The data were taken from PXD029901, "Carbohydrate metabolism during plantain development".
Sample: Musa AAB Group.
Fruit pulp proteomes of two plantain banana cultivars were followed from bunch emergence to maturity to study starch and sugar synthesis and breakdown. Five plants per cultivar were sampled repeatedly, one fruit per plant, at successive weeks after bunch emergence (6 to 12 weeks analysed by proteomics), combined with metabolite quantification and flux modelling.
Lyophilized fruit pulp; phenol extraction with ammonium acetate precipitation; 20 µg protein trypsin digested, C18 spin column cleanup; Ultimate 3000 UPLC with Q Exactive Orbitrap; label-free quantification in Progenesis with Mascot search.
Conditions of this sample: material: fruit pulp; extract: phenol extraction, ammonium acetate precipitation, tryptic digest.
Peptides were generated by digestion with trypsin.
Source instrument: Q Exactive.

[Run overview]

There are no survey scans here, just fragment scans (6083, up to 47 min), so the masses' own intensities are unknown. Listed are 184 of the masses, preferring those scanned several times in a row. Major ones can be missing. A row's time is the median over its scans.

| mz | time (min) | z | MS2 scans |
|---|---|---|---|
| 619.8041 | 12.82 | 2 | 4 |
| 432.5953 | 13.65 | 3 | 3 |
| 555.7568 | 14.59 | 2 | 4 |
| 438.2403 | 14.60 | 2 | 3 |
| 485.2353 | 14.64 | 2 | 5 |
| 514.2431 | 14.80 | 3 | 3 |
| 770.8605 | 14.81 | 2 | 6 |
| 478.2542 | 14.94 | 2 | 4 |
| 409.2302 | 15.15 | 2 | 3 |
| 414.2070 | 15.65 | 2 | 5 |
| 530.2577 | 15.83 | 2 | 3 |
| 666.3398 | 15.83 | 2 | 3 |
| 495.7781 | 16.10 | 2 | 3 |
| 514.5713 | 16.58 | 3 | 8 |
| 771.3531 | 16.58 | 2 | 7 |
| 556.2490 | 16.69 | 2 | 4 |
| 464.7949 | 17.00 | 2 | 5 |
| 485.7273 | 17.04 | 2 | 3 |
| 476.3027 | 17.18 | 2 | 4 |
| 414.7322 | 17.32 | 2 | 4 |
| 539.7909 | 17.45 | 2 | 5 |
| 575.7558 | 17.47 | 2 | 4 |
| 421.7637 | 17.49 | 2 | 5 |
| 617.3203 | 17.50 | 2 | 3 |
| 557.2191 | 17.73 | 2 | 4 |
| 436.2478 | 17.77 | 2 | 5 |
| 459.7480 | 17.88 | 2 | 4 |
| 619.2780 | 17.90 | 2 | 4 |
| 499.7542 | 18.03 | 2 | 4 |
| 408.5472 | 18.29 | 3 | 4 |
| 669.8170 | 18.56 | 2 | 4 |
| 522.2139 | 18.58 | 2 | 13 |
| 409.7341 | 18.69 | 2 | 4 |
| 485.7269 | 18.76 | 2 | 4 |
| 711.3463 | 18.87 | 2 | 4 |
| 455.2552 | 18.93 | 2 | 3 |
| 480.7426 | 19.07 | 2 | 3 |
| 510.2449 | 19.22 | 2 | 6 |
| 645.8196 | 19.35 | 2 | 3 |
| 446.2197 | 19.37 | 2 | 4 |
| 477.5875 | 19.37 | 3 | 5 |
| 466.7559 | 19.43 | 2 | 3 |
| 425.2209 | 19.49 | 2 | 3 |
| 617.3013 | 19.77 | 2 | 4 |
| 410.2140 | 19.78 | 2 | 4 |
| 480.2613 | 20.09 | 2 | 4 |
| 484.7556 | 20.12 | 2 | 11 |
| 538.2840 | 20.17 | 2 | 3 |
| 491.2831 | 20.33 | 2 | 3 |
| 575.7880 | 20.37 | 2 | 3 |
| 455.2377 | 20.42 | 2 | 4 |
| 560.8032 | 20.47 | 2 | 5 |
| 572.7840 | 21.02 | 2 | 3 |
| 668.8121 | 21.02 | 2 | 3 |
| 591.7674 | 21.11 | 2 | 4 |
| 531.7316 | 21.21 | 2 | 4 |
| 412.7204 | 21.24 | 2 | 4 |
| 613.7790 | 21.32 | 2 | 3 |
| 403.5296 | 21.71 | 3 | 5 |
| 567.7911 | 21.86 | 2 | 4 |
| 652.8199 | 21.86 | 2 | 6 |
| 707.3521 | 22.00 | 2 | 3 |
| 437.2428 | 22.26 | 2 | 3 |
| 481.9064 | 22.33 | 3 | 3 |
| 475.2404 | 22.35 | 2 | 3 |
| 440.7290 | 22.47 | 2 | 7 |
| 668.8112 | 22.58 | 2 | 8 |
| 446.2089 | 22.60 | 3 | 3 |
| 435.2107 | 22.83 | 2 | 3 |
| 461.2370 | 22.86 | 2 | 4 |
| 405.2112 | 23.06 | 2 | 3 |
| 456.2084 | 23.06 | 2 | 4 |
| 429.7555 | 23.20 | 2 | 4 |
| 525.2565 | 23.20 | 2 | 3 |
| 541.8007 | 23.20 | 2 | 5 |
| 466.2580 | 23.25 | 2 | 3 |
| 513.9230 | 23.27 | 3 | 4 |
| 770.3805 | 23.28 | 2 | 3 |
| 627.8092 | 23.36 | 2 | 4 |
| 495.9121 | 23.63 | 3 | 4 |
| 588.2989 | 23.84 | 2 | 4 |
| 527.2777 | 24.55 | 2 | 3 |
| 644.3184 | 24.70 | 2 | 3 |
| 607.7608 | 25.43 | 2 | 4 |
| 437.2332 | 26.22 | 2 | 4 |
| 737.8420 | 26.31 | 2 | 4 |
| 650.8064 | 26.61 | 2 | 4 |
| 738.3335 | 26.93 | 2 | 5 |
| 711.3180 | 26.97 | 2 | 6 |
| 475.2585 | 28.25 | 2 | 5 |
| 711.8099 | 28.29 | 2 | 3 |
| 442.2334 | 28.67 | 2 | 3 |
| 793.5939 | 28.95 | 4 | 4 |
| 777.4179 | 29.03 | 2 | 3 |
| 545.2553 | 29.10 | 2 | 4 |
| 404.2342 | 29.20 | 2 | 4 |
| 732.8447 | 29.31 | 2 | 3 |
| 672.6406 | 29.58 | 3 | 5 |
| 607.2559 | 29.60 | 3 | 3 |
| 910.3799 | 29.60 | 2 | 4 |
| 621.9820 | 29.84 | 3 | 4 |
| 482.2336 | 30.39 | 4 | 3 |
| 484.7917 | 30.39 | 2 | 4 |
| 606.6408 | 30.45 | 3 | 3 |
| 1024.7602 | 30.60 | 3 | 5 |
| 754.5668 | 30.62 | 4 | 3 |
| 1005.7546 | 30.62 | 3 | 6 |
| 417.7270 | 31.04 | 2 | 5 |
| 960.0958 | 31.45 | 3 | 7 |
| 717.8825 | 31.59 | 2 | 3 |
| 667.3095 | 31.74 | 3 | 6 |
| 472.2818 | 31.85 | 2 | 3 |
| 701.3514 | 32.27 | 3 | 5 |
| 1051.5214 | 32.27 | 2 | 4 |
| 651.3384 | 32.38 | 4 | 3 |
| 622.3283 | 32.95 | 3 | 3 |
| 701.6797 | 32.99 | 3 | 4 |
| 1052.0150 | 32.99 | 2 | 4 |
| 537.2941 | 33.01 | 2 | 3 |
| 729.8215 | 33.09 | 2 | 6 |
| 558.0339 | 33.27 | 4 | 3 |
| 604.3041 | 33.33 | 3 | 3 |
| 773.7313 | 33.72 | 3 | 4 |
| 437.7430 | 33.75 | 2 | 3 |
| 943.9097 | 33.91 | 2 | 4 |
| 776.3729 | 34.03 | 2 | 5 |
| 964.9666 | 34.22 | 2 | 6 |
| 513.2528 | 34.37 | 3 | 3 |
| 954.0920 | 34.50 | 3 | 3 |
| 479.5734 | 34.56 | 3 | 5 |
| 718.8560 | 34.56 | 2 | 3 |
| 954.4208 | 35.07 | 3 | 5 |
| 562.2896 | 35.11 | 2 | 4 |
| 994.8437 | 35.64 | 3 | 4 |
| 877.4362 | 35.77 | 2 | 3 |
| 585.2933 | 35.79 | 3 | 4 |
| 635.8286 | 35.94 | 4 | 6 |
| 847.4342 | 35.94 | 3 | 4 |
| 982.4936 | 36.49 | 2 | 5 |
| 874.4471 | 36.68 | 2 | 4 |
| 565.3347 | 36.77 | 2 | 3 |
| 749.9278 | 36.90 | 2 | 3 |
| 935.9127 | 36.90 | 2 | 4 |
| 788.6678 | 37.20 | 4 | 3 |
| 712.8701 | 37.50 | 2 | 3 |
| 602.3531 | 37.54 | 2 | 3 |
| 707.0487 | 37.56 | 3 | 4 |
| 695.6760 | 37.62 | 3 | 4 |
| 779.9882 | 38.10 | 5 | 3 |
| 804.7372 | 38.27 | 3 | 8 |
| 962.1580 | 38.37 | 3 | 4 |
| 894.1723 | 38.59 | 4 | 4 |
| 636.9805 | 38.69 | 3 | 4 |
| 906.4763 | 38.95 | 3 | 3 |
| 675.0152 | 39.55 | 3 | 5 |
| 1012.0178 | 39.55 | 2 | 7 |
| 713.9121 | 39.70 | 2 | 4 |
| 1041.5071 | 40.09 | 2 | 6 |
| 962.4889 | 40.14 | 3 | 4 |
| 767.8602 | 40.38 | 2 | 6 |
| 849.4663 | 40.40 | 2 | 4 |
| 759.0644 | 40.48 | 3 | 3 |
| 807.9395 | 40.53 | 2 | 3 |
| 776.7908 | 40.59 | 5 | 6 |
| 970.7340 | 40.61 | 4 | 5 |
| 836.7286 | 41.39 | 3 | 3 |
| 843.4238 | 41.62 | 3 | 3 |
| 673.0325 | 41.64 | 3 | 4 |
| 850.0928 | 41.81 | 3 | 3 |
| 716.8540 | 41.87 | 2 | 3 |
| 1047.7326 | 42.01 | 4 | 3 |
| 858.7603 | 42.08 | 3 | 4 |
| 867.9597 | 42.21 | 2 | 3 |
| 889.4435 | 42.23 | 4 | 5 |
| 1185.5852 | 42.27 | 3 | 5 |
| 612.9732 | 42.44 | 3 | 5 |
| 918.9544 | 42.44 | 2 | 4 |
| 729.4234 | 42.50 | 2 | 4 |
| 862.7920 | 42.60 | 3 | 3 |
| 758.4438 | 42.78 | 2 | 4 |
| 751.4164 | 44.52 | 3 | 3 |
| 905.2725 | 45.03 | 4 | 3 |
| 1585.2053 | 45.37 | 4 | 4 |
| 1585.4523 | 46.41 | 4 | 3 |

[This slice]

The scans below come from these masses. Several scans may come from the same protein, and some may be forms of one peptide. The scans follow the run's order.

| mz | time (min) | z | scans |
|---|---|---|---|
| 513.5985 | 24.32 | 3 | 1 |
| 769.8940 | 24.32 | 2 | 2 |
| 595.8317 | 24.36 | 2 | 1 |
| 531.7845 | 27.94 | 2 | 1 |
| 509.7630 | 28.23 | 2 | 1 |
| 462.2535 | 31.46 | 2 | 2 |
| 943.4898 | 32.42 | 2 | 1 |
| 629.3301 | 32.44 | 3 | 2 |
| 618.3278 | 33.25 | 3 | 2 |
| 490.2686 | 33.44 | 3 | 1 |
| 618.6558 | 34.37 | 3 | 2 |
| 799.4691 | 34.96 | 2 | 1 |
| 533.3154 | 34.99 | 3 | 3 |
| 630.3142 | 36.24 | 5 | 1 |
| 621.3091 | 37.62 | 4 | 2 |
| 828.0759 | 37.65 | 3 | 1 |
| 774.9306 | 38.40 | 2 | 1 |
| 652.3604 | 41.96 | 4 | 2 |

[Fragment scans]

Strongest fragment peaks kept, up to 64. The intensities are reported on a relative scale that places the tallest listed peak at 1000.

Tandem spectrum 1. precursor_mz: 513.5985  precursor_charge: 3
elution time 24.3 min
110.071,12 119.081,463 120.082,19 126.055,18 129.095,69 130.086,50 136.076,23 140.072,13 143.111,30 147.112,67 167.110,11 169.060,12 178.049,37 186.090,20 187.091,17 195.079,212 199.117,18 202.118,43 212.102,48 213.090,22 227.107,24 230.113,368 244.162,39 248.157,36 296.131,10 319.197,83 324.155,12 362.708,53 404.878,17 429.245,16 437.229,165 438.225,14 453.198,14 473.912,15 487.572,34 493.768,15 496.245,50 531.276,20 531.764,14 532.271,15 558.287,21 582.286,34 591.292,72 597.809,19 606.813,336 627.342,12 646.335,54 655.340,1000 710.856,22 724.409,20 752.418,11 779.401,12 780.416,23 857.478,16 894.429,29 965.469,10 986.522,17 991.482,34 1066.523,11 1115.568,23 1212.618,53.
Peak identities: y1 +K 147.112 | y2 +T 248.157 | y3 +A 319.197 | y5 +PD 531.276 | y8 +GRL 857.478 | y8^2 429.245 | y9 +E 986.522 | y9^2 493.768 | y10 +E 1115.568 | y10^2 558.287 | y11 +P 1212.618 | y11^2 606.813 | y11^3 404.878 | y12^2 +P 655.340 | y12^3 437.229 | b2 +TQ 230.113 | y1-17 130.086 | y11-18^2 597.809 | y12-18^2 646.335 | y13-17^2 710.856 | b2-18 212.102 | b9-17 991.482 | b9-17^2 496.245 | a2 202.118 | int PPE 324.155 | int PPEE 453.198
Possible peptides:
1. TQPPEEGRLPDATK: 0.99
Protein: L-ascorbate peroxidase (GSMUA_181000.1, A0A8D7F9Y5, Musa acuminata)

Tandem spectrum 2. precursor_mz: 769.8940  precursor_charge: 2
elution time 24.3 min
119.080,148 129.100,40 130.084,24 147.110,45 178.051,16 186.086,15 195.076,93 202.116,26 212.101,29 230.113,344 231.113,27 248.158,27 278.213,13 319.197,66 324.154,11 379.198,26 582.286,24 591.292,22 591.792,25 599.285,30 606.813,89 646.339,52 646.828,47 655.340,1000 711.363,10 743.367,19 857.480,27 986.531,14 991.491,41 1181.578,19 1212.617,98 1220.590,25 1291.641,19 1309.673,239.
The same neutral mass as scan 1, at another charge and at about the same time. The peaks in common include that scan's y1, y2, y3, y8, y9, y11, y11^2 and y12^2.
Peak identities: y1 +K 147.110 | y2 +T 248.158 | y3 +A 319.197 | y8 857.480 | y9 +E 986.531 | y11 +PE 1212.617 | y11^2 606.813 | y12 +P 1309.673 | y12^2 655.340 | b2 +TQ 230.113 | b11 1220.590 | b12 +A 1291.641 | y1-18 129.100 | y1-17 130.084 | y12-18^2 646.339 | y12-17^2 646.828 | b2-18 212.101 | b9-17 991.491 | a2 202.116 | int PPE 324.154
Possible peptides:
1. TQPPEEGRLPDATK: 0.99
Protein: L-ascorbate peroxidase (GSMUA_181000.1, A0A8D7F9Y5, Musa acuminata)

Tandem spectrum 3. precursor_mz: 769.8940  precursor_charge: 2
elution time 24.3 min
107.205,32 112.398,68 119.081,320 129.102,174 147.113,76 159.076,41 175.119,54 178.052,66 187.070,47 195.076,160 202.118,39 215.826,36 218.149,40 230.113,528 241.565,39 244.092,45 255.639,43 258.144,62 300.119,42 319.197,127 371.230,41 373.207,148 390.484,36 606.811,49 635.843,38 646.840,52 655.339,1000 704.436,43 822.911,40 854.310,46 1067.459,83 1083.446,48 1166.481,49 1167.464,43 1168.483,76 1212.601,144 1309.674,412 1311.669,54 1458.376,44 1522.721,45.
The same precursor as scan 2 and at about the same time. Recurring here: scan 2's b2, y1, y3, y11^2, y12 and y12^2.
Peak identities: y1 +K 147.113 | y3 +AT 319.197 | y11^2 606.811 | y12 +P 1309.674 | y12^2 655.339 | b2 +TQ 230.113 | y1-18 129.102 | a2 202.118 | int EG-28 159.076 | int EG 187.070
Possible peptides:
1. TQPPEEGRLPDATK: 0.90
Protein: L-ascorbate peroxidase (GSMUA_181000.1, A0A8D7F9Y5, Musa acuminata)

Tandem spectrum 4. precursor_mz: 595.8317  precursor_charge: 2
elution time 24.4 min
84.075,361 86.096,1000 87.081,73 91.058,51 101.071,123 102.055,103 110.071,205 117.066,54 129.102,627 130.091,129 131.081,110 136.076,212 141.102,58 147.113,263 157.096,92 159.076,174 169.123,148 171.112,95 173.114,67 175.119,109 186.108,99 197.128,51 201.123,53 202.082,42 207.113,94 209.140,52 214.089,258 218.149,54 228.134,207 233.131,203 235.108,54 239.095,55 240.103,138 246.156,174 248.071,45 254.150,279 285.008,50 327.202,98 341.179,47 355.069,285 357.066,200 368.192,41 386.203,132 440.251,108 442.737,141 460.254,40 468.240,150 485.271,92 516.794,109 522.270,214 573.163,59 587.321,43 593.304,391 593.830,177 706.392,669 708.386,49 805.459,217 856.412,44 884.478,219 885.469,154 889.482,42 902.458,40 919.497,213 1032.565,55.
Peak identities: y1 +K 147.113 | y4 +SC[Carbamidomethyl]K 522.270 | y5 +A 593.304 | y6 +L 706.392 | y7 +V 805.459 | y8 +N 919.497 | y8^2 460.254 | y9^2 +L 516.794 | b2 +GT 159.076 | b4 +LN 386.203 | b5 +V 485.271 | y1-18 129.102 | b3-18 254.150 | b4-18 368.192 | b5-17 468.240 | a2 131.081 | precursor-17^2 587.321 | int LN 228.134 | int SC[Carbamidomethyl] 248.071 | int LNV 327.202 | imm L/I 86.096
Possible peptides:
1. GTLNVLASC[Carbamidomethyl]KK: 0.99
Protein: (wild Malaysian banana) hypothetical protein (GSMUA_115360.1, A0A804IN41, Musa acuminata)

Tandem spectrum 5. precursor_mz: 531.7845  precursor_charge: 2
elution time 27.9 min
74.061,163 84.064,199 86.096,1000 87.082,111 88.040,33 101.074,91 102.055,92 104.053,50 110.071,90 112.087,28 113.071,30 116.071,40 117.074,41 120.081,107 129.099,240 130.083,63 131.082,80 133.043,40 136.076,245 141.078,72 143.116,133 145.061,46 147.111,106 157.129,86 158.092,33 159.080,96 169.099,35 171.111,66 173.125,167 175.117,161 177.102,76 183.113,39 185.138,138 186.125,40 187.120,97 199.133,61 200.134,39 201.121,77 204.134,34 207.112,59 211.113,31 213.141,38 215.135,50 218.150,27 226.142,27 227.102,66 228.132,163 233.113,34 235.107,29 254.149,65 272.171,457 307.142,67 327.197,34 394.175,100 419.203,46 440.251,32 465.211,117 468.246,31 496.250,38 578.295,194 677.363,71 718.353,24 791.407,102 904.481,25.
Against scan 4, the neutral mass is about 128.09 Da lighter. Recurring here: that scan's y1. Moved by the same mass: scan 4's y4 to 394.175 (y3 here), y5 to 465.211 (y4 here), y6 to 578.295 (y5 here), y7 to 677.363 (y6 here), y8 to 791.407 (y7 here).
Peak identities: y1 +K 147.111 | y2 +C[Carbamidomethyl] 307.142 | y3 +S 394.175 | y4 +A 465.211 | y5 +L 578.295 | y6 +V 677.363 | y7 +N 791.407 | y8 +L 904.481 | b3-18 254.149 | b5-17 468.246 | a2 131.082 | imm T 74.061 | imm L/I 86.096 | imm C(cam) 133.043
Possible peptides:
1. GTLNVLASC[Carbamidomethyl]K: 0.99
Protein: (wild Malaysian banana) hypothetical protein (GSMUA_115360.1, A0A804IN41, Musa acuminata)

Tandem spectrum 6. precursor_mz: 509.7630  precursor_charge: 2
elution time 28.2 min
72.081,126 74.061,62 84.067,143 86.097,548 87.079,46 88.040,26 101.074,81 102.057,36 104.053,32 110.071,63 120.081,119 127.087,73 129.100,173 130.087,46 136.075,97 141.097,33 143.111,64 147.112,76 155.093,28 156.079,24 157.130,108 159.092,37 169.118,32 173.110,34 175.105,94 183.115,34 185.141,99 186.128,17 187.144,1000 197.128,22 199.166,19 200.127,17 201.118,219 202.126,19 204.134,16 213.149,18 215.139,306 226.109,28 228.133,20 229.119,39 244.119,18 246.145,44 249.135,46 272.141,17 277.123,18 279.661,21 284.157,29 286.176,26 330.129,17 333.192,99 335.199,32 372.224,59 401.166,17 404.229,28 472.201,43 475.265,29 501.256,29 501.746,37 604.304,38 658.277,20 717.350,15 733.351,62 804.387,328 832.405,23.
Peak identities: y1 +K 147.112 | y2 +W 333.192 | y3 +A 404.229 | y4 +A 475.265 | y5 +E 604.304 | y6 +E 733.351 | y7 +A 804.387 | b2 +TL 215.139 | b3 +A 286.176 | y1-17 130.087 | b2-18 197.128 | a1 74.061 | a2 187.144 | int AEE 330.129 | int AEEA 401.166 | imm L/I 86.097 | imm W 159.092
Possible peptides:
1. TLAEEAAWK: 0.99
Protein: (wild Malaysian banana) hypothetical protein (GSMUA_115360.1, A0A804IN41, Musa acuminata)

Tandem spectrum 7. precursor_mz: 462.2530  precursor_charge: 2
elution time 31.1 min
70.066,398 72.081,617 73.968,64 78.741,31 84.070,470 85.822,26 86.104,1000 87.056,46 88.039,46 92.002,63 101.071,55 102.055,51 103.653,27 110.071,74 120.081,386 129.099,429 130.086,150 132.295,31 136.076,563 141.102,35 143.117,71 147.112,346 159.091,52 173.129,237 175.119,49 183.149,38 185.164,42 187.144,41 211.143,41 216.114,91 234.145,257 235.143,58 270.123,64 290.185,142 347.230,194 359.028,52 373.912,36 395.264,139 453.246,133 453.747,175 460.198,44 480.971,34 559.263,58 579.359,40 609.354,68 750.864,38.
Peak identities: y1 +K 147.112 | y2 +S 234.145 | y3 +L 347.230 | y5 +YV 609.354 | y1-17 130.086 | b3-18 460.198 | b4-18 559.263 | a1 101.071 | precursor-18^2 453.246 | precursor-17^2 453.747 | imm V 72.081 | imm Y 136.076 | imm W 159.091
Possible peptides:
1. QWYVLSK: 0.50
Protein: (wild Malaysian banana) hypothetical protein (GSMUA_115360.1, A0A804IN41, Musa acuminata), if the peptide is right

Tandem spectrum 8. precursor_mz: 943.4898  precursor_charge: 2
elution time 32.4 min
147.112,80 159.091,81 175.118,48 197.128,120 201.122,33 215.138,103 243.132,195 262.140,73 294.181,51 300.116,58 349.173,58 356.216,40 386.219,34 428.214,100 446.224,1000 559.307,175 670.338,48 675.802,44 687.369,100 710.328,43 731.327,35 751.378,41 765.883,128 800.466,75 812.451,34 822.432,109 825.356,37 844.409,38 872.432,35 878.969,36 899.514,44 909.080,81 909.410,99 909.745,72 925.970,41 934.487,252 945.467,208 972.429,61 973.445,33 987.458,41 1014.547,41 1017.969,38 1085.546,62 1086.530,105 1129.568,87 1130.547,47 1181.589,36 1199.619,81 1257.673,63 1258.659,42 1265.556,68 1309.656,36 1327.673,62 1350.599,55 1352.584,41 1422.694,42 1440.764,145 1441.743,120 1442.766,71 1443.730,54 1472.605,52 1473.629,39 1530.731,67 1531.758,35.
Peak identities: y1 +K 147.112 | y2 +D 262.140 | y3 +S 349.173 | y4 +P 446.224 | y5 +L 559.307 | y6 +Q 687.369 | y7 +I 800.466 | y8 +V 899.514 | y9 +D 1014.547 | y10 +D 1129.568 | y11 +K 1257.673 | y13 +GE 1443.730 | y14^2 +S 765.883 | y15^2 +L 822.432 | y16^2 +L 878.969 | b2 +EL 243.132 | b3 +L 356.216 | b8 872.432 | b9 +D 987.458 | b10 +V 1086.530 | b11 +I 1199.619 | b12 +Q 1327.673 | b13 +L 1440.764 | y4-18 428.214 | y6-17 670.338 | b11-18 1181.589 | b12-18 1309.656 | a2 215.138 | precursor-18^2 934.487 | int LS 201.122 | int PSD 300.116
Possible peptides:
1. ELLSGEKDDVIQLPSDK: 0.99
Protein: L-ascorbate peroxidase (GSMUA_181000.1, A0A8D7F9Y5, Musa acuminata)

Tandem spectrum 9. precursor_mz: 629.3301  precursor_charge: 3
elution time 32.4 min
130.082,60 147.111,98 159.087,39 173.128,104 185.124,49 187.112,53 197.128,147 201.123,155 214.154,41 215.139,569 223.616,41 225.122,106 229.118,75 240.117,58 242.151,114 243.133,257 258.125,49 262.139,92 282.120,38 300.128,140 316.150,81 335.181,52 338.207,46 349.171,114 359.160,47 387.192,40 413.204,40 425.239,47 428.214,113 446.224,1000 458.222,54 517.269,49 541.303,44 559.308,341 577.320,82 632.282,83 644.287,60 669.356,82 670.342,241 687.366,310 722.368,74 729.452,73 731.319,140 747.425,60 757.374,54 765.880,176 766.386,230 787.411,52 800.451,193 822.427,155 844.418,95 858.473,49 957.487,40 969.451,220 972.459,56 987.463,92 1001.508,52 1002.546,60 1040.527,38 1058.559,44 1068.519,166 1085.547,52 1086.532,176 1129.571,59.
Same neutral mass as scan 8, in a different charge state and at about the same time. The peaks in common include that scan's y3, y4, y5, y6, y7, y10, y14^2 and y15^2.
Peak identities: y1 +K 147.111 | y2 +D 262.139 | y3 +S 349.171 | y4 +P 446.224 | y4^2 223.616 | y5 +L 559.308 | y6 +Q 687.366 | y7 +I 800.451 | y10 +DDV 1129.571 | y13^2 +GEK 722.368 | y14^2 +S 765.880 | y15^2 +L 822.427 | b2 +EL 243.133 | b9 987.463 | b10 +V 1086.532 | y4-18 428.214 | y5-18 541.303 | y6-18 669.356 | y6-17 670.342 | y6-18^2 335.181 | y14-17^2 757.374 | b2-18 225.122 | b3-18 338.207 | b4-18 425.239 | b9-18 969.451 | b10-18 1068.519 | a2 215.139 | int LS-28 173.128 | int LS 201.123 | int IQ-28 214.154 | int IQ 242.151 | int LPSD 413.204 | int KDDV 458.222 | y14^2 isotope 766.386
Possible peptides:
1. ELLSGEKDDVIQLPSDK: 0.99
Protein: L-ascorbate peroxidase (GSMUA_181000.1, A0A8D7F9Y5, Musa acuminata)

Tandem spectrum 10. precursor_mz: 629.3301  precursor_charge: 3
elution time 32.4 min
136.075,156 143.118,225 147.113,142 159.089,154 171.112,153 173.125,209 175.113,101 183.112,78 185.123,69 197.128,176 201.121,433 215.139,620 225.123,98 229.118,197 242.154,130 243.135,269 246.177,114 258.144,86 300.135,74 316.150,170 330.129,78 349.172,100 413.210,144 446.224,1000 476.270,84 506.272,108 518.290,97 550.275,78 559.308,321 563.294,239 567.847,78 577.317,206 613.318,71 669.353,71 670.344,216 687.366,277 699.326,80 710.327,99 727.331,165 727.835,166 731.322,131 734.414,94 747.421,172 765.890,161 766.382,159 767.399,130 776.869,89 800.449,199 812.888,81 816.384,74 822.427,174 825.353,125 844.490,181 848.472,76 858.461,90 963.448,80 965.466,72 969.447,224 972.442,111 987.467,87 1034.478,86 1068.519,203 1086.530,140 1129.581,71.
The same precursor as scan 9 and at about the same time. Recurring here: that scan's y3, y4, y5, y6, y7, y10, y14^2 and y15^2.
Peak identities: y1 +K 147.113 | y3 +SD 349.172 | y4 +P 446.224 | y5 +L 559.308 | y6 +Q 687.366 | y7 +I 800.449 | y10 +DDV 1129.581 | y14^2 765.890 | y15^2 +L 822.427 | b2 +EL 243.135 | b9 987.467 | b10 +V 1086.530 | y6-18 669.353 | y6-17 670.344 | b2-18 225.123 | b9-18 969.447 | b10-18 1068.519 | a2 215.139 | int EK 258.144 | int DDV 330.129
Possible peptides:
1. ELLSGEKDDVIQLPSDK: 0.99
Protein: L-ascorbate peroxidase (GSMUA_181000.1, A0A8D7F9Y5, Musa acuminata)

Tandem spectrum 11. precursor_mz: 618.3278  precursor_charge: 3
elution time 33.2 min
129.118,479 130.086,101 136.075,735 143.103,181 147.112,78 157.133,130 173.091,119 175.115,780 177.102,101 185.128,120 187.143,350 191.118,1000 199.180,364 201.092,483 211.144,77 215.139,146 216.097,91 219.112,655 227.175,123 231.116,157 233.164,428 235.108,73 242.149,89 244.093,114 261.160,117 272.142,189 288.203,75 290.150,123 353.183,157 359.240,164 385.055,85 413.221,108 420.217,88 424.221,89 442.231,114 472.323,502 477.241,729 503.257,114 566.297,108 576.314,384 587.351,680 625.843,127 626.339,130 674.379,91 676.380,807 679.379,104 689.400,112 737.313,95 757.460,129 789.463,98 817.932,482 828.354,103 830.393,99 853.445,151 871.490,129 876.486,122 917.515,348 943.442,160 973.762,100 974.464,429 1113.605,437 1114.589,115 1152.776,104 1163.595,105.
Peak identities: y2 +LR 288.203 | y3 +A 359.240 | y4 +I 472.323 | y5 +D 587.351 | y7 +GL 757.460 | y8 +N 871.490 | y11 +GAN 1113.605 | y16^2 817.932 | y17^2 +A 853.445 | b2 +FA 219.112 | b3 +A 290.150 | b3-18 272.142 | a2 191.118
Possible peptides:
1. FAAELAHGANNGLDIALR: 0.99
Protein: L-ascorbate peroxidase (GSMUA_181000.1, A0A8D7F9Y5, Musa acuminata)

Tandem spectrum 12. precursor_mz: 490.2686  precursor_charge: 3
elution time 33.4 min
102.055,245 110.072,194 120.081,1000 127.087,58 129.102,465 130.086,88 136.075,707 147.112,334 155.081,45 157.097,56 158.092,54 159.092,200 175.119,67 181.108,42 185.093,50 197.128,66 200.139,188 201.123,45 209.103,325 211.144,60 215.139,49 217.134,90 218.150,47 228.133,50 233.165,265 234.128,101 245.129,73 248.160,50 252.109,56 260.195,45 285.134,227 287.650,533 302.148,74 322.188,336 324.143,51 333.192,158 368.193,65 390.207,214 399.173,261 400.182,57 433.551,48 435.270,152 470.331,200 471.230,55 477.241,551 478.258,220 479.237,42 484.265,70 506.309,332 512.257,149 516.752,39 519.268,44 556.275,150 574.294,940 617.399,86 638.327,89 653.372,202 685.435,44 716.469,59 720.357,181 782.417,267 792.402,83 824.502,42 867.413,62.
Peak identities: y1 +R 175.119 | y4 +ASG 390.207 | y5 +S 477.241 | y6 +P 574.294 | y6^2 287.650 | b2 +AH 209.103 | b3 +I 322.188 | b4 +L 435.270 | b5 +A 506.309 | b6 +F 653.372 | b7 +E 782.417 | y1-17 158.092 | y3-17 302.148 | y6-18 556.275 | a2 181.108 | precursor-18^3 484.265 | int PS-28 157.097 | int PS 185.093 | int LP 211.144 | int PSASG 400.182 | imm E 102.055 | imm H 110.072 | imm F 120.081
Possible peptides:
1. AHILAFELPSASGR: 0.99
Protein: (wild Malaysian banana) hypothetical protein (GSMUA_115360.1, A0A804IN41, Musa acuminata)
Probably mixed in: FHNIYGPFGTWK, charge 3, m/z 489.58; its peaks: y1 147.112 | b2 285.134 | y2 333.192 | b3 399.173 | b4 512.257 | y5 638.327 | y7 792.402

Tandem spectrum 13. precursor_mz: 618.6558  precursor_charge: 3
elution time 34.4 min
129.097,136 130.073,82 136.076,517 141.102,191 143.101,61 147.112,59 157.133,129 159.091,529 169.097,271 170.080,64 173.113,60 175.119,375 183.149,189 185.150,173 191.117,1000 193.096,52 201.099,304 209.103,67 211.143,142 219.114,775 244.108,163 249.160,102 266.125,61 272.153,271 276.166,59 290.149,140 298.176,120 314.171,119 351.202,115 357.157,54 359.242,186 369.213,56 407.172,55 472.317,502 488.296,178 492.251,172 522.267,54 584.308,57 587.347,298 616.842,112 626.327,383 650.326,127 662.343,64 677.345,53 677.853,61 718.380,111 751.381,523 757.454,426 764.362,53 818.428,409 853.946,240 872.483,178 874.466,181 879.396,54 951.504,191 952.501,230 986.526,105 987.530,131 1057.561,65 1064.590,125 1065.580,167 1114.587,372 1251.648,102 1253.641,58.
Relative to scan 11, the neutral mass is about 0.98 Da heavier. Recurring here: that scan's b2, b3, y3, y4, y5 and y7. Shifted by that mass, divided by the ion's charge: that scan's y8 to 872.483, y11 to 1114.587, y16^2 to 818.428, y17^2 to 853.946.
Peak identities: y1 +R 175.119 | y3 +AL 359.242 | y4 +I 472.317 | y5 +D 587.347 | y7 +GL 757.454 | y8 +N[Deamidated] 872.483 | y9 +N 986.526 | y10 +A 1057.561 | y11 +G 1114.587 | y12 +H 1251.648 | y12^2 626.327 | y14^2 +LA 718.380 | y16^2 +AE 818.428 | y17^2 +A 853.946 | b2 +FA 219.114 | b3 +A 290.149 | b2-18 201.099 | a2 191.117 | int AH 209.103 | int AHG 266.125 | int AEL 314.171 | y9 isotope 987.530
Possible peptides:
1. FAAELAHGANN[Deamidated]GLDIALR: 0.99
Protein: L-ascorbate peroxidase (GSMUA_181000.1, A0A8D7F9Y5, Musa acuminata)

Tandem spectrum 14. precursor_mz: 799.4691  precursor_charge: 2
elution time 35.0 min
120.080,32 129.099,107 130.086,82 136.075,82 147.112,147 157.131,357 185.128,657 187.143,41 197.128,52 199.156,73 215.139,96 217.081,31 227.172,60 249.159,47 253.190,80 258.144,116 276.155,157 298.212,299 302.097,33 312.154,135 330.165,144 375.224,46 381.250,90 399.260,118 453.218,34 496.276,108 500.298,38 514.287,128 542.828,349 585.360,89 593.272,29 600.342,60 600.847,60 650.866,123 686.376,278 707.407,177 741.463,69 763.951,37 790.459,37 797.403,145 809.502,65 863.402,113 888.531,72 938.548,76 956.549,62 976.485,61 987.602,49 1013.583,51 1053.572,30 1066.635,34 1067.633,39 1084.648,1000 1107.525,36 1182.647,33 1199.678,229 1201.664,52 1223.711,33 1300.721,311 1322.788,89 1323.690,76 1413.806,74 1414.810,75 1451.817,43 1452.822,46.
Peak identities: y1 +K 147.112 | y2 +E 276.155 | y3 +V 375.224 | y5 +PL 585.360 | y6 +R 741.463 | y7 +F 888.531 | y8 +V 987.602 | y9 +P 1084.648 | y9^2 542.828 | y10 +D 1199.678 | y10^2 600.342 | y11 +T 1300.721 | y11^2 650.866 | y12 +L 1413.806 | y12^2 707.407 | y13^2 +L 763.951 | b2 +AL 185.128 | b3 +L 298.212 | b4 +T 399.260 | b5 +D 514.287 | b9 1013.583 | b11 +PL 1223.711 | b12 +V 1322.788 | b13 +E 1451.817 | y1-17 130.086 | y2-18 258.144 | y9-18 1066.635 | y9-17 1067.633 | y10-17 1182.647 | b4-18 381.250 | b5-18 496.276 | a2 157.131 | precursor-18^2 790.459 | int LT-28 187.143 | int PV 197.128 | int LT 215.139 | int TD 217.081 | int DPV 312.154 | int LTD 330.165 | int PVFR 500.298 | imm F 120.080 | y10^2 isotope 600.847 | y12 isotope 1414.810 | b13 isotope 1452.822
Possible peptides:
1. ALLTDPVFRPLVEK: 0.99
Protein: L-ascorbate peroxidase (GSMUA_181000.1, A0A8D7F9Y5, Musa acuminata)

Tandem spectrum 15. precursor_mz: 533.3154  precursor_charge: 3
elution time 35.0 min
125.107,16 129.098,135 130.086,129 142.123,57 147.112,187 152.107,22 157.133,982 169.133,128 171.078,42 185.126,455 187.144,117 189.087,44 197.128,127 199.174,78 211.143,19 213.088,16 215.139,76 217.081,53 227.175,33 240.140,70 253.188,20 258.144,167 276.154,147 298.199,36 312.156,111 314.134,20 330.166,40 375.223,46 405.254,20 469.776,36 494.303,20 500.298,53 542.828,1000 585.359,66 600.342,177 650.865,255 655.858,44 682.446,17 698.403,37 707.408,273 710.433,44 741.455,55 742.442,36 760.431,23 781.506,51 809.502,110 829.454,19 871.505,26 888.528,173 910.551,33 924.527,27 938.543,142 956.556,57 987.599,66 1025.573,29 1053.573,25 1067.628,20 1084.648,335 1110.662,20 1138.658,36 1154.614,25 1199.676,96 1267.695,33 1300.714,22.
The same neutral mass as scan 14, in a different charge state and at about the same time. Recurring here: that scan's y8, y9, y9^2, y10, y10^2, y11, y11^2 and y12^2.
Peak identities: y1 +K 147.112 | y2 +E 276.154 | y3 +V 375.223 | y5 +PL 585.359 | y6 +R 741.455 | y7 +F 888.528 | y8 +V 987.599 | y8^2 494.303 | y9 +P 1084.648 | y9^2 542.828 | y10 +D 1199.676 | y10^2 600.342 | y11 +T 1300.714 | y11^2 650.865 | y12^2 +L 707.408 | b2 +AL 185.126 | y1-17 130.086 | y2-18 258.144 | y7-17 871.505 | y9-17 1067.628 | y12-18^2 698.403 | a2 157.133 | int PV-28 169.133 | int LT-28 187.144 | int TD-28 189.087 | int PV 197.128 | int PL 211.143 | int DP 213.088 | int LT 215.139 | int TD 217.081 | int LL 227.175 | int DPV 312.156 | int TDP 314.134 | int LTD 330.166 | int PVFR 500.298 | int PVFRPL 710.433
Possible peptides:
1. ALLTDPVFRPLVEK: 0.99
Protein: L-ascorbate peroxidase (GSMUA_181000.1, A0A8D7F9Y5, Musa acuminata)

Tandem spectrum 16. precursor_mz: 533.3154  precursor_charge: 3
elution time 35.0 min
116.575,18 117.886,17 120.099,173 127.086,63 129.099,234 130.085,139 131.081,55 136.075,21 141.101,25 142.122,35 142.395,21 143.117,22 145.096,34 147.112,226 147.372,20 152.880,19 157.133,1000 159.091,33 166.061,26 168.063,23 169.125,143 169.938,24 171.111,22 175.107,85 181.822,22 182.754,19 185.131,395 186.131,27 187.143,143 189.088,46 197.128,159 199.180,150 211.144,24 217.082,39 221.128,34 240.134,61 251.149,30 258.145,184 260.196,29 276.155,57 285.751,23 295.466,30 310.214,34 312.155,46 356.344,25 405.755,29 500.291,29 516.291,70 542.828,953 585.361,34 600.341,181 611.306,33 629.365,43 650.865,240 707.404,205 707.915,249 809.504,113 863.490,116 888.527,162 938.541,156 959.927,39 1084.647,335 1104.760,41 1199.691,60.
Same precursor as scan 15 and at about the same time. Shared peaks include scan 15's y2, y5, y7, y9, y9^2, y10^2, y11^2 and y12^2.
Peak identities: y1 +K 147.112 | y2 +E 276.155 | y5 +PLV 585.361 | y7 +FR 888.527 | y9 +PV 1084.647 | y9^2 542.828 | y10^2 +D 600.341 | y11^2 +T 650.865 | y12^2 +L 707.404 | y1-17 130.085 | y2-18 258.145 | a2 157.133 | int TD-28 189.088 | int PV 197.128 | int PL 211.144 | int TD 217.082 | int PLV 310.214 | int DPV 312.155
Possible peptides:
1. ALLTDPVFRPLVEK: 0.99
Protein: L-ascorbate peroxidase (GSMUA_181000.1, A0A8D7F9Y5, Musa acuminata)

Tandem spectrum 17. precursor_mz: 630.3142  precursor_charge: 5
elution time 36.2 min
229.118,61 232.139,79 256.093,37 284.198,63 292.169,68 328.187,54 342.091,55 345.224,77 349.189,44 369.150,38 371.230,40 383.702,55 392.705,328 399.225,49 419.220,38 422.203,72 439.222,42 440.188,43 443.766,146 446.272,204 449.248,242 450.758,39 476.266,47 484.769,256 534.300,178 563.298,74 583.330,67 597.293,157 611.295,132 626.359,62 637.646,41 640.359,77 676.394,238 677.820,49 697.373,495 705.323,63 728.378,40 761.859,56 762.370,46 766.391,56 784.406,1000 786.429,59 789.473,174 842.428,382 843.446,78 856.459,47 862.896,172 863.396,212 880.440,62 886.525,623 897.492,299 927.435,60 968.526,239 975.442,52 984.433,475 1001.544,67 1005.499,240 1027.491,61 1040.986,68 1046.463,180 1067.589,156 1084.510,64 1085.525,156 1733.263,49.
Peak identities: y2 +GR 232.139 | y3 +L 345.224 | y4 +T 446.272 | y5 +H 583.330 | y5^2 292.169 | y6 +G 640.359 | y7 +G 697.373 | y7^2 349.189 | y8 +S 784.406 | y8^2 392.705 | y9 +L 897.492 | y9^2 449.248 | y10 +A 968.526 | y10^2 484.769 | y11 +V 1067.589 | y11^2 534.300 | b8 880.440 | b9 +F 1027.491 | b10 +G 1084.510 | b11^2 +H 611.295 | b13^2 +MG 705.323 | b14^2 +L 761.859 | b16^2 +SD 862.896 | b18^2 +QD 984.433 | b19^2 +I 1040.986 | y8-18 766.391 | y8-18^2 383.702 | b8-17 863.396 | b18-18^2 975.442 | int DI 229.118 | int IVA 284.198 | int DIV 328.187 | int VALS 371.230 | int DIVA 399.225
Possible peptides:
1. GSDHLRDVFGHMGLSDQDIVALSGGHTLGR: 0.99
Protein: L-ascorbate peroxidase (GSMUA_181000.1, A0A8D7F9Y5, Musa acuminata)

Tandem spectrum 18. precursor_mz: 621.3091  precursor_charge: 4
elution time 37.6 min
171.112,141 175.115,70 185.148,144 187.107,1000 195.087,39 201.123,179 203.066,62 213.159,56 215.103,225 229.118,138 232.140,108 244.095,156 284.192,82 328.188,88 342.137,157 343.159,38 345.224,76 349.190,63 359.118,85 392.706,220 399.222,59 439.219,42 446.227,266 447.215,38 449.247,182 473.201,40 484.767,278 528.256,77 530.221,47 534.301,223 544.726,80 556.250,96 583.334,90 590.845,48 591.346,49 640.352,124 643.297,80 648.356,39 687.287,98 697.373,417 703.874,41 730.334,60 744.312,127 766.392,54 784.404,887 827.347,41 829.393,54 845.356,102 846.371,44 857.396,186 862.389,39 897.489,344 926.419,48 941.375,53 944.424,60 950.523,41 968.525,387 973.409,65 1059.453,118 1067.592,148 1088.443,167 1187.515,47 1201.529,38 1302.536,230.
Against scan 17, the neutral mass is about 665.33 Da lighter. Shared peaks include that scan's y8, y8^2, y9, y9^2, y10, y10^2, y11 and y11^2.
Peak identities: y2 +GR 232.140 | y3 +L 345.224 | y5 +HT 583.334 | y6 +G 640.352 | y7 +G 697.373 | y7^2 349.190 | y8 +S 784.404 | y8^2 392.706 | y9 +L 897.489 | y9^2 449.247 | y10 +A 968.525 | y10^2 484.767 | y11 +V 1067.592 | y11^2 534.301 | y12^2 +I 590.845 | y13^2 +D 648.356 | b2 +DV 215.103 | b5 +FGH 556.250 | b6 +M 687.287 | b7 +G 744.312 | b8 +L 857.396 | b9 +S 944.424 | b10 +D 1059.453 | b11 +Q 1187.515 | b12 +D 1302.536 | y8-18 766.392 | y10-18 950.523 | y14-17^2 703.874 | b9-18 926.419 | a2 187.107 | a5 528.256 | int GL 171.112 | int GH 195.087 | int LS 201.123 | int SD 203.066 | int IV 213.159 | int DI 229.118 | int DQ 244.095 | int DIV 328.188 | int DQD 359.118 | int DIVA 399.222 | y12^2 isotope 591.346
Possible peptides:
1. DVFGHMGLSDQDIVALSGGHTLGR: 0.99
Protein: L-ascorbate peroxidase (GSMUA_181000.1, A0A8D7F9Y5, Musa acuminata)

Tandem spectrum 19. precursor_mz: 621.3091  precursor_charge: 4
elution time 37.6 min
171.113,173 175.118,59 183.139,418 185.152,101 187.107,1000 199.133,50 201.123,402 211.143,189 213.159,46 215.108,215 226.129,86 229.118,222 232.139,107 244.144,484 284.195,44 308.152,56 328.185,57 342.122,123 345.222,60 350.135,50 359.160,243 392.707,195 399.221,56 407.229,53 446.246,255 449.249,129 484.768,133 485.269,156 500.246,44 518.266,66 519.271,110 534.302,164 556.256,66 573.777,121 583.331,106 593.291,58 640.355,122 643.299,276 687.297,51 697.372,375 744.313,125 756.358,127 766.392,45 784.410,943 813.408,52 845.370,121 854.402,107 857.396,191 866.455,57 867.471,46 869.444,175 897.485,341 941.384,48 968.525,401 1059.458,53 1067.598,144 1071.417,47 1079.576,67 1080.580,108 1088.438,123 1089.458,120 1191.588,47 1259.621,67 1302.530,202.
The same precursor as scan 18 and at about the same time. Shared peaks include that scan's y8, y8^2, y9, y9^2, y10, y10^2, y11 and y11^2.
Peak identities: y1 +R 175.118 | y2 +G 232.139 | y3 +L 345.222 | y5 +HT 583.331 | y6 +G 640.355 | y7 +G 697.372 | y8 +S 784.410 | y8^2 392.707 | y9 +L 897.485 | y9^2 449.249 | y10 +A 968.525 | y10^2 484.768 | y11 +V 1067.598 | y11^2 534.302 | y16^2 813.408 | b5 556.256 | b6 +M 687.297 | b7 +G 744.313 | b8 +L 857.396 | b10 +SD 1059.458 | b12 +QD 1302.530 | y8-18 766.392 | a2 187.107 | int GL 171.113 | int LS 201.123 | int IV 213.159 | int DI 229.118 | int IVA 284.195 | int DIV 328.185 | int DIVA 399.221 | y10^2 isotope 485.269
Possible peptides:
1. DVFGHMGLSDQDIVALSGGHTLGR: 0.99
Protein: L-ascorbate peroxidase (GSMUA_181000.1, A0A8D7F9Y5, Musa acuminata)

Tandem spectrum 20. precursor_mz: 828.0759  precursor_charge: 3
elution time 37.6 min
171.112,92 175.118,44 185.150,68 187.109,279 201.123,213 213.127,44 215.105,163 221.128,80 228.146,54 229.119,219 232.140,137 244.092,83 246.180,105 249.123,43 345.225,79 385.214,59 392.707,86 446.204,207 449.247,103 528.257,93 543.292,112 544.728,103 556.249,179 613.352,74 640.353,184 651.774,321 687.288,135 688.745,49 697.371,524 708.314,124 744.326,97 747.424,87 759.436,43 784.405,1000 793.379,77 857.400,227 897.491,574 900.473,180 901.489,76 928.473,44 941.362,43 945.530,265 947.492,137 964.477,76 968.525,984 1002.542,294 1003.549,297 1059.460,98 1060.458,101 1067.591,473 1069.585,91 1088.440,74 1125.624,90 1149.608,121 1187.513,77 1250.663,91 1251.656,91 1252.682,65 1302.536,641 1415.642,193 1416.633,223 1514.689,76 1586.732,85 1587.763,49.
The same neutral mass as scan 18, in a different charge state and at about the same time. Recurring here: scan 18's y6, y7, y8, y8^2, y9, y9^2, y10 and y11.
Peak identities: y1 +R 175.118 | y2 +G 232.140 | y3 +L 345.225 | y6 +GHT 640.353 | y7 +G 697.371 | y8 +S 784.405 | y8^2 392.707 | y9 +L 897.491 | y9^2 449.247 | y10 +A 968.525 | y11 +V 1067.591 | b2 +DV 215.105 | b5 +FGH 556.249 | b6 +M 687.288 | b7 +G 744.326 | b8 +L 857.400 | b10 +SD 1059.460 | b11 +Q 1187.513 | b12 +D 1302.536 | b12^2 651.774 | b13 +I 1415.642 | b13^2 708.314 | b14 +V 1514.689 | b15^2 +A 793.379 | a2 187.109 | a5 528.257 | int GL 171.112 | int LS 201.123 | int DI 229.119 | int DQ 244.092 | b10 isotope 1060.458
Possible peptides:
1. DVFGHMGLSDQDIVALSGGHTLGR: 0.99
Protein: L-ascorbate peroxidase (GSMUA_181000.1, A0A8D7F9Y5, Musa acuminata)

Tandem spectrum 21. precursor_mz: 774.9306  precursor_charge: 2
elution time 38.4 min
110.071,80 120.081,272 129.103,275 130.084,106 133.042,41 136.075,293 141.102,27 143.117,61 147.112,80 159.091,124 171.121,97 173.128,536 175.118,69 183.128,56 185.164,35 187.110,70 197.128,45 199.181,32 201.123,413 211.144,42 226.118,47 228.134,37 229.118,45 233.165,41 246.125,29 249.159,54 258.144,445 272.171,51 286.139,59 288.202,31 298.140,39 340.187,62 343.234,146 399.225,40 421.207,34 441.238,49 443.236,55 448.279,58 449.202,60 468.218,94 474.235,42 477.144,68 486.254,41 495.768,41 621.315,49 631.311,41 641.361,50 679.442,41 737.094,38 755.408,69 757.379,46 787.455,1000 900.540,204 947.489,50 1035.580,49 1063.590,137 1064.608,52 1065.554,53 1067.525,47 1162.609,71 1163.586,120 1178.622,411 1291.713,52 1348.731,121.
Peak identities: y1 +K 147.112 | y4 +TSI 448.279 | y7 +PLE 787.455 | y8 +I 900.540 | y9 +Y 1063.590 | y10 +D 1178.622 | y11 +L 1291.713 | y12 +G 1348.731 | b2 +SL 201.123 | b3 +G 258.144 | b5 +LD 486.254 | y1-18 129.103 | y1-17 130.084 | b6-18 631.311 | a2 173.128 | int IP 211.144 | int LD 229.118 | int GLD 286.139 | int PLE 340.187 | int LGLD 399.225 | int GLDY 449.202 | imm Y 136.075
Possible peptides:
1. SLGLDYIPLETSIK: 0.99
Protein: (wild Malaysian banana) hypothetical protein (GSMUA_115360.1, A0A804IN41, Musa acuminata)

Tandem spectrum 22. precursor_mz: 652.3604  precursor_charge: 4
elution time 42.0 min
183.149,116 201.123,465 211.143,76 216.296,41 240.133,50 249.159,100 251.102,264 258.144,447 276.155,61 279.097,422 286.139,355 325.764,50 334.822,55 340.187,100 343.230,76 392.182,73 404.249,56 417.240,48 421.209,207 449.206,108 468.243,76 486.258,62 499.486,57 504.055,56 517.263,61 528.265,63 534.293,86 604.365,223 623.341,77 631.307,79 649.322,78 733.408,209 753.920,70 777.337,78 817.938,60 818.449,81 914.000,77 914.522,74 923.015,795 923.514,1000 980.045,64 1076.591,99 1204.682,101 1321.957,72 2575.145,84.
Against scan 21, this peptide measures about 1057.57 Da heavier. Shared peaks include that scan's b2, b3 and b5. Shifted by that mass: scan 21's y1 to 1204.682 (y10 here).
Peak identities: y2 +EK 276.155 | y3 +K 404.249 | y5 +SL 604.365 | y6 +E 733.408 | y9 +ETI 1076.591 | y10 +K 1204.682 | y14^2 817.938 | y16^2 +PL 923.015 | b2 +SL 201.123 | b3 +G 258.144 | b5 +LD 486.258 | b6 +Y 649.322 | y16-18^2 914.000 | b3-18 240.133 | b5-18 468.243 | b6-18 631.307 | int IP-28 183.149 | int IP 211.143 | int DY-28 251.102 | int DY 279.097 | int GLD 286.139 | int PLE 340.187 | int LDY 392.182 | int GLDY 449.206 | int PLETS 528.265 | y16^2 isotope 923.514
Possible peptides:
1. SLGLDYIPLETSIKETIESLKEK: 0.99
Protein: (wild Malaysian banana) hypothetical protein (GSMUA_115360.1, A0A804IN41, Musa acuminata)

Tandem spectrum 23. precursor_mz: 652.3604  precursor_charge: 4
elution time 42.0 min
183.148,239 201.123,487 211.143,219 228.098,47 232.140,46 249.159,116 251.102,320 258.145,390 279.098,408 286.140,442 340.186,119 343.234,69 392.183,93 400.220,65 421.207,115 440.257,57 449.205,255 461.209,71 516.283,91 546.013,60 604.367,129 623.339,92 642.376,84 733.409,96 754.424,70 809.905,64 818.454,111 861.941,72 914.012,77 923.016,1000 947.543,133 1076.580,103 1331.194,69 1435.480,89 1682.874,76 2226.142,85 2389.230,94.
Same precursor as scan 22 and at about the same time. Recurring here: scan 22's b2, b3, y5, y6, y9 and y16^2.
Peak identities: y5 604.367 | y6 +E 733.409 | y8 +TI 947.543 | y9 +E 1076.580 | y16^2 923.016 | b2 +SL 201.123 | b3 +G 258.145 | y16-18^2 914.012 | int IP-28 183.148 | int IP 211.143 | int DY-28 251.102 | int DY 279.098 | int GLD 286.140 | int PLE 340.186 | int LDY 392.183 | int GLDY 449.205
Possible peptides:
1. SLGLDYIPLETSIKETIESLKEK: 0.90
Protein: (wild Malaysian banana) hypothetical protein (GSMUA_115360.1, A0A804IN41, Musa acuminata)

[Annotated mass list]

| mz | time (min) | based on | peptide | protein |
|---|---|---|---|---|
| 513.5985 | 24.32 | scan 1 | TQPPEEGRLPDATK | L-ascorbate peroxidase (A0A8D7F9Y5) |
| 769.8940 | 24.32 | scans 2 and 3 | TQPPEEGRLPDATK | L-ascorbate peroxidase (A0A8D7F9Y5) |
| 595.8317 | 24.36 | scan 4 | GTLNVLASC[Carbamidomethyl]KK | (wild Malaysian banana) hypothetical protein (A0A804IN41) |
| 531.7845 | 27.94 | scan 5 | GTLNVLASC[Carbamidomethyl]K | (wild Malaysian banana) hypothetical protein (A0A804IN41) |
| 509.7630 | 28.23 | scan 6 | TLAEEAAWK | (wild Malaysian banana) hypothetical protein (A0A804IN41) |
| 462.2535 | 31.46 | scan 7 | QWYVLSK (uncertain) | (wild Malaysian banana) hypothetical protein (A0A804IN41), if the peptide is right |
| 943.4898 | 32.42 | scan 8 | ELLSGEKDDVIQLPSDK | L-ascorbate peroxidase (A0A8D7F9Y5) |
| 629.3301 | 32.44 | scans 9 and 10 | ELLSGEKDDVIQLPSDK | L-ascorbate peroxidase (A0A8D7F9Y5) |
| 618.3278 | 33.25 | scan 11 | FAAELAHGANNGLDIALR | L-ascorbate peroxidase (A0A8D7F9Y5) |
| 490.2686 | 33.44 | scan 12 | AHILAFELPSASGR | (wild Malaysian banana) hypothetical protein (A0A804IN41) |
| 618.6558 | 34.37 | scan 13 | FAAELAHGANN[Deamidated]GLDIALR | L-ascorbate peroxidase (A0A8D7F9Y5) |
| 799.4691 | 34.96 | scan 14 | ALLTDPVFRPLVEK | L-ascorbate peroxidase (A0A8D7F9Y5) |
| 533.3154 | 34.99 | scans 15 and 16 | ALLTDPVFRPLVEK | L-ascorbate peroxidase (A0A8D7F9Y5) |
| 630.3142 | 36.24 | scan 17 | GSDHLRDVFGHMGLSDQDIVALSGGHTLGR | L-ascorbate peroxidase (A0A8D7F9Y5) |
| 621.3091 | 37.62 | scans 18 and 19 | DVFGHMGLSDQDIVALSGGHTLGR | L-ascorbate peroxidase (A0A8D7F9Y5) |
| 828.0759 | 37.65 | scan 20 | DVFGHMGLSDQDIVALSGGHTLGR | L-ascorbate peroxidase (A0A8D7F9Y5) |
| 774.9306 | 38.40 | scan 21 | SLGLDYIPLETSIK | (wild Malaysian banana) hypothetical protein (A0A804IN41) |
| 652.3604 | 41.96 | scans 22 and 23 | SLGLDYIPLETSIKETIESLKEK | (wild Malaysian banana) hypothetical protein (A0A804IN41) |

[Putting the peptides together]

- Scans 1, 2, 3, 8, 9, 10, 11, 13, 14, 15, 16, 17, 18, 19 and 20: 6 peptides of L-ascorbate peroxidase (GSMUA_181000.1, A0A8D7F9Y5, Musa acuminata). These scans cover residues 75-92, 136-179 and 205-235 of its 260 residues.
- Scans 4, 5, 6, 12, 21, 22 and 23: 6 peptides of (wild Malaysian banana) hypothetical protein (GSMUA_115360.1, A0A804IN41, Musa acuminata). These scans cover residues 151-161, 212-220, 279-292 and 341-363 of its 368 residues. Scan 7 may belong here too.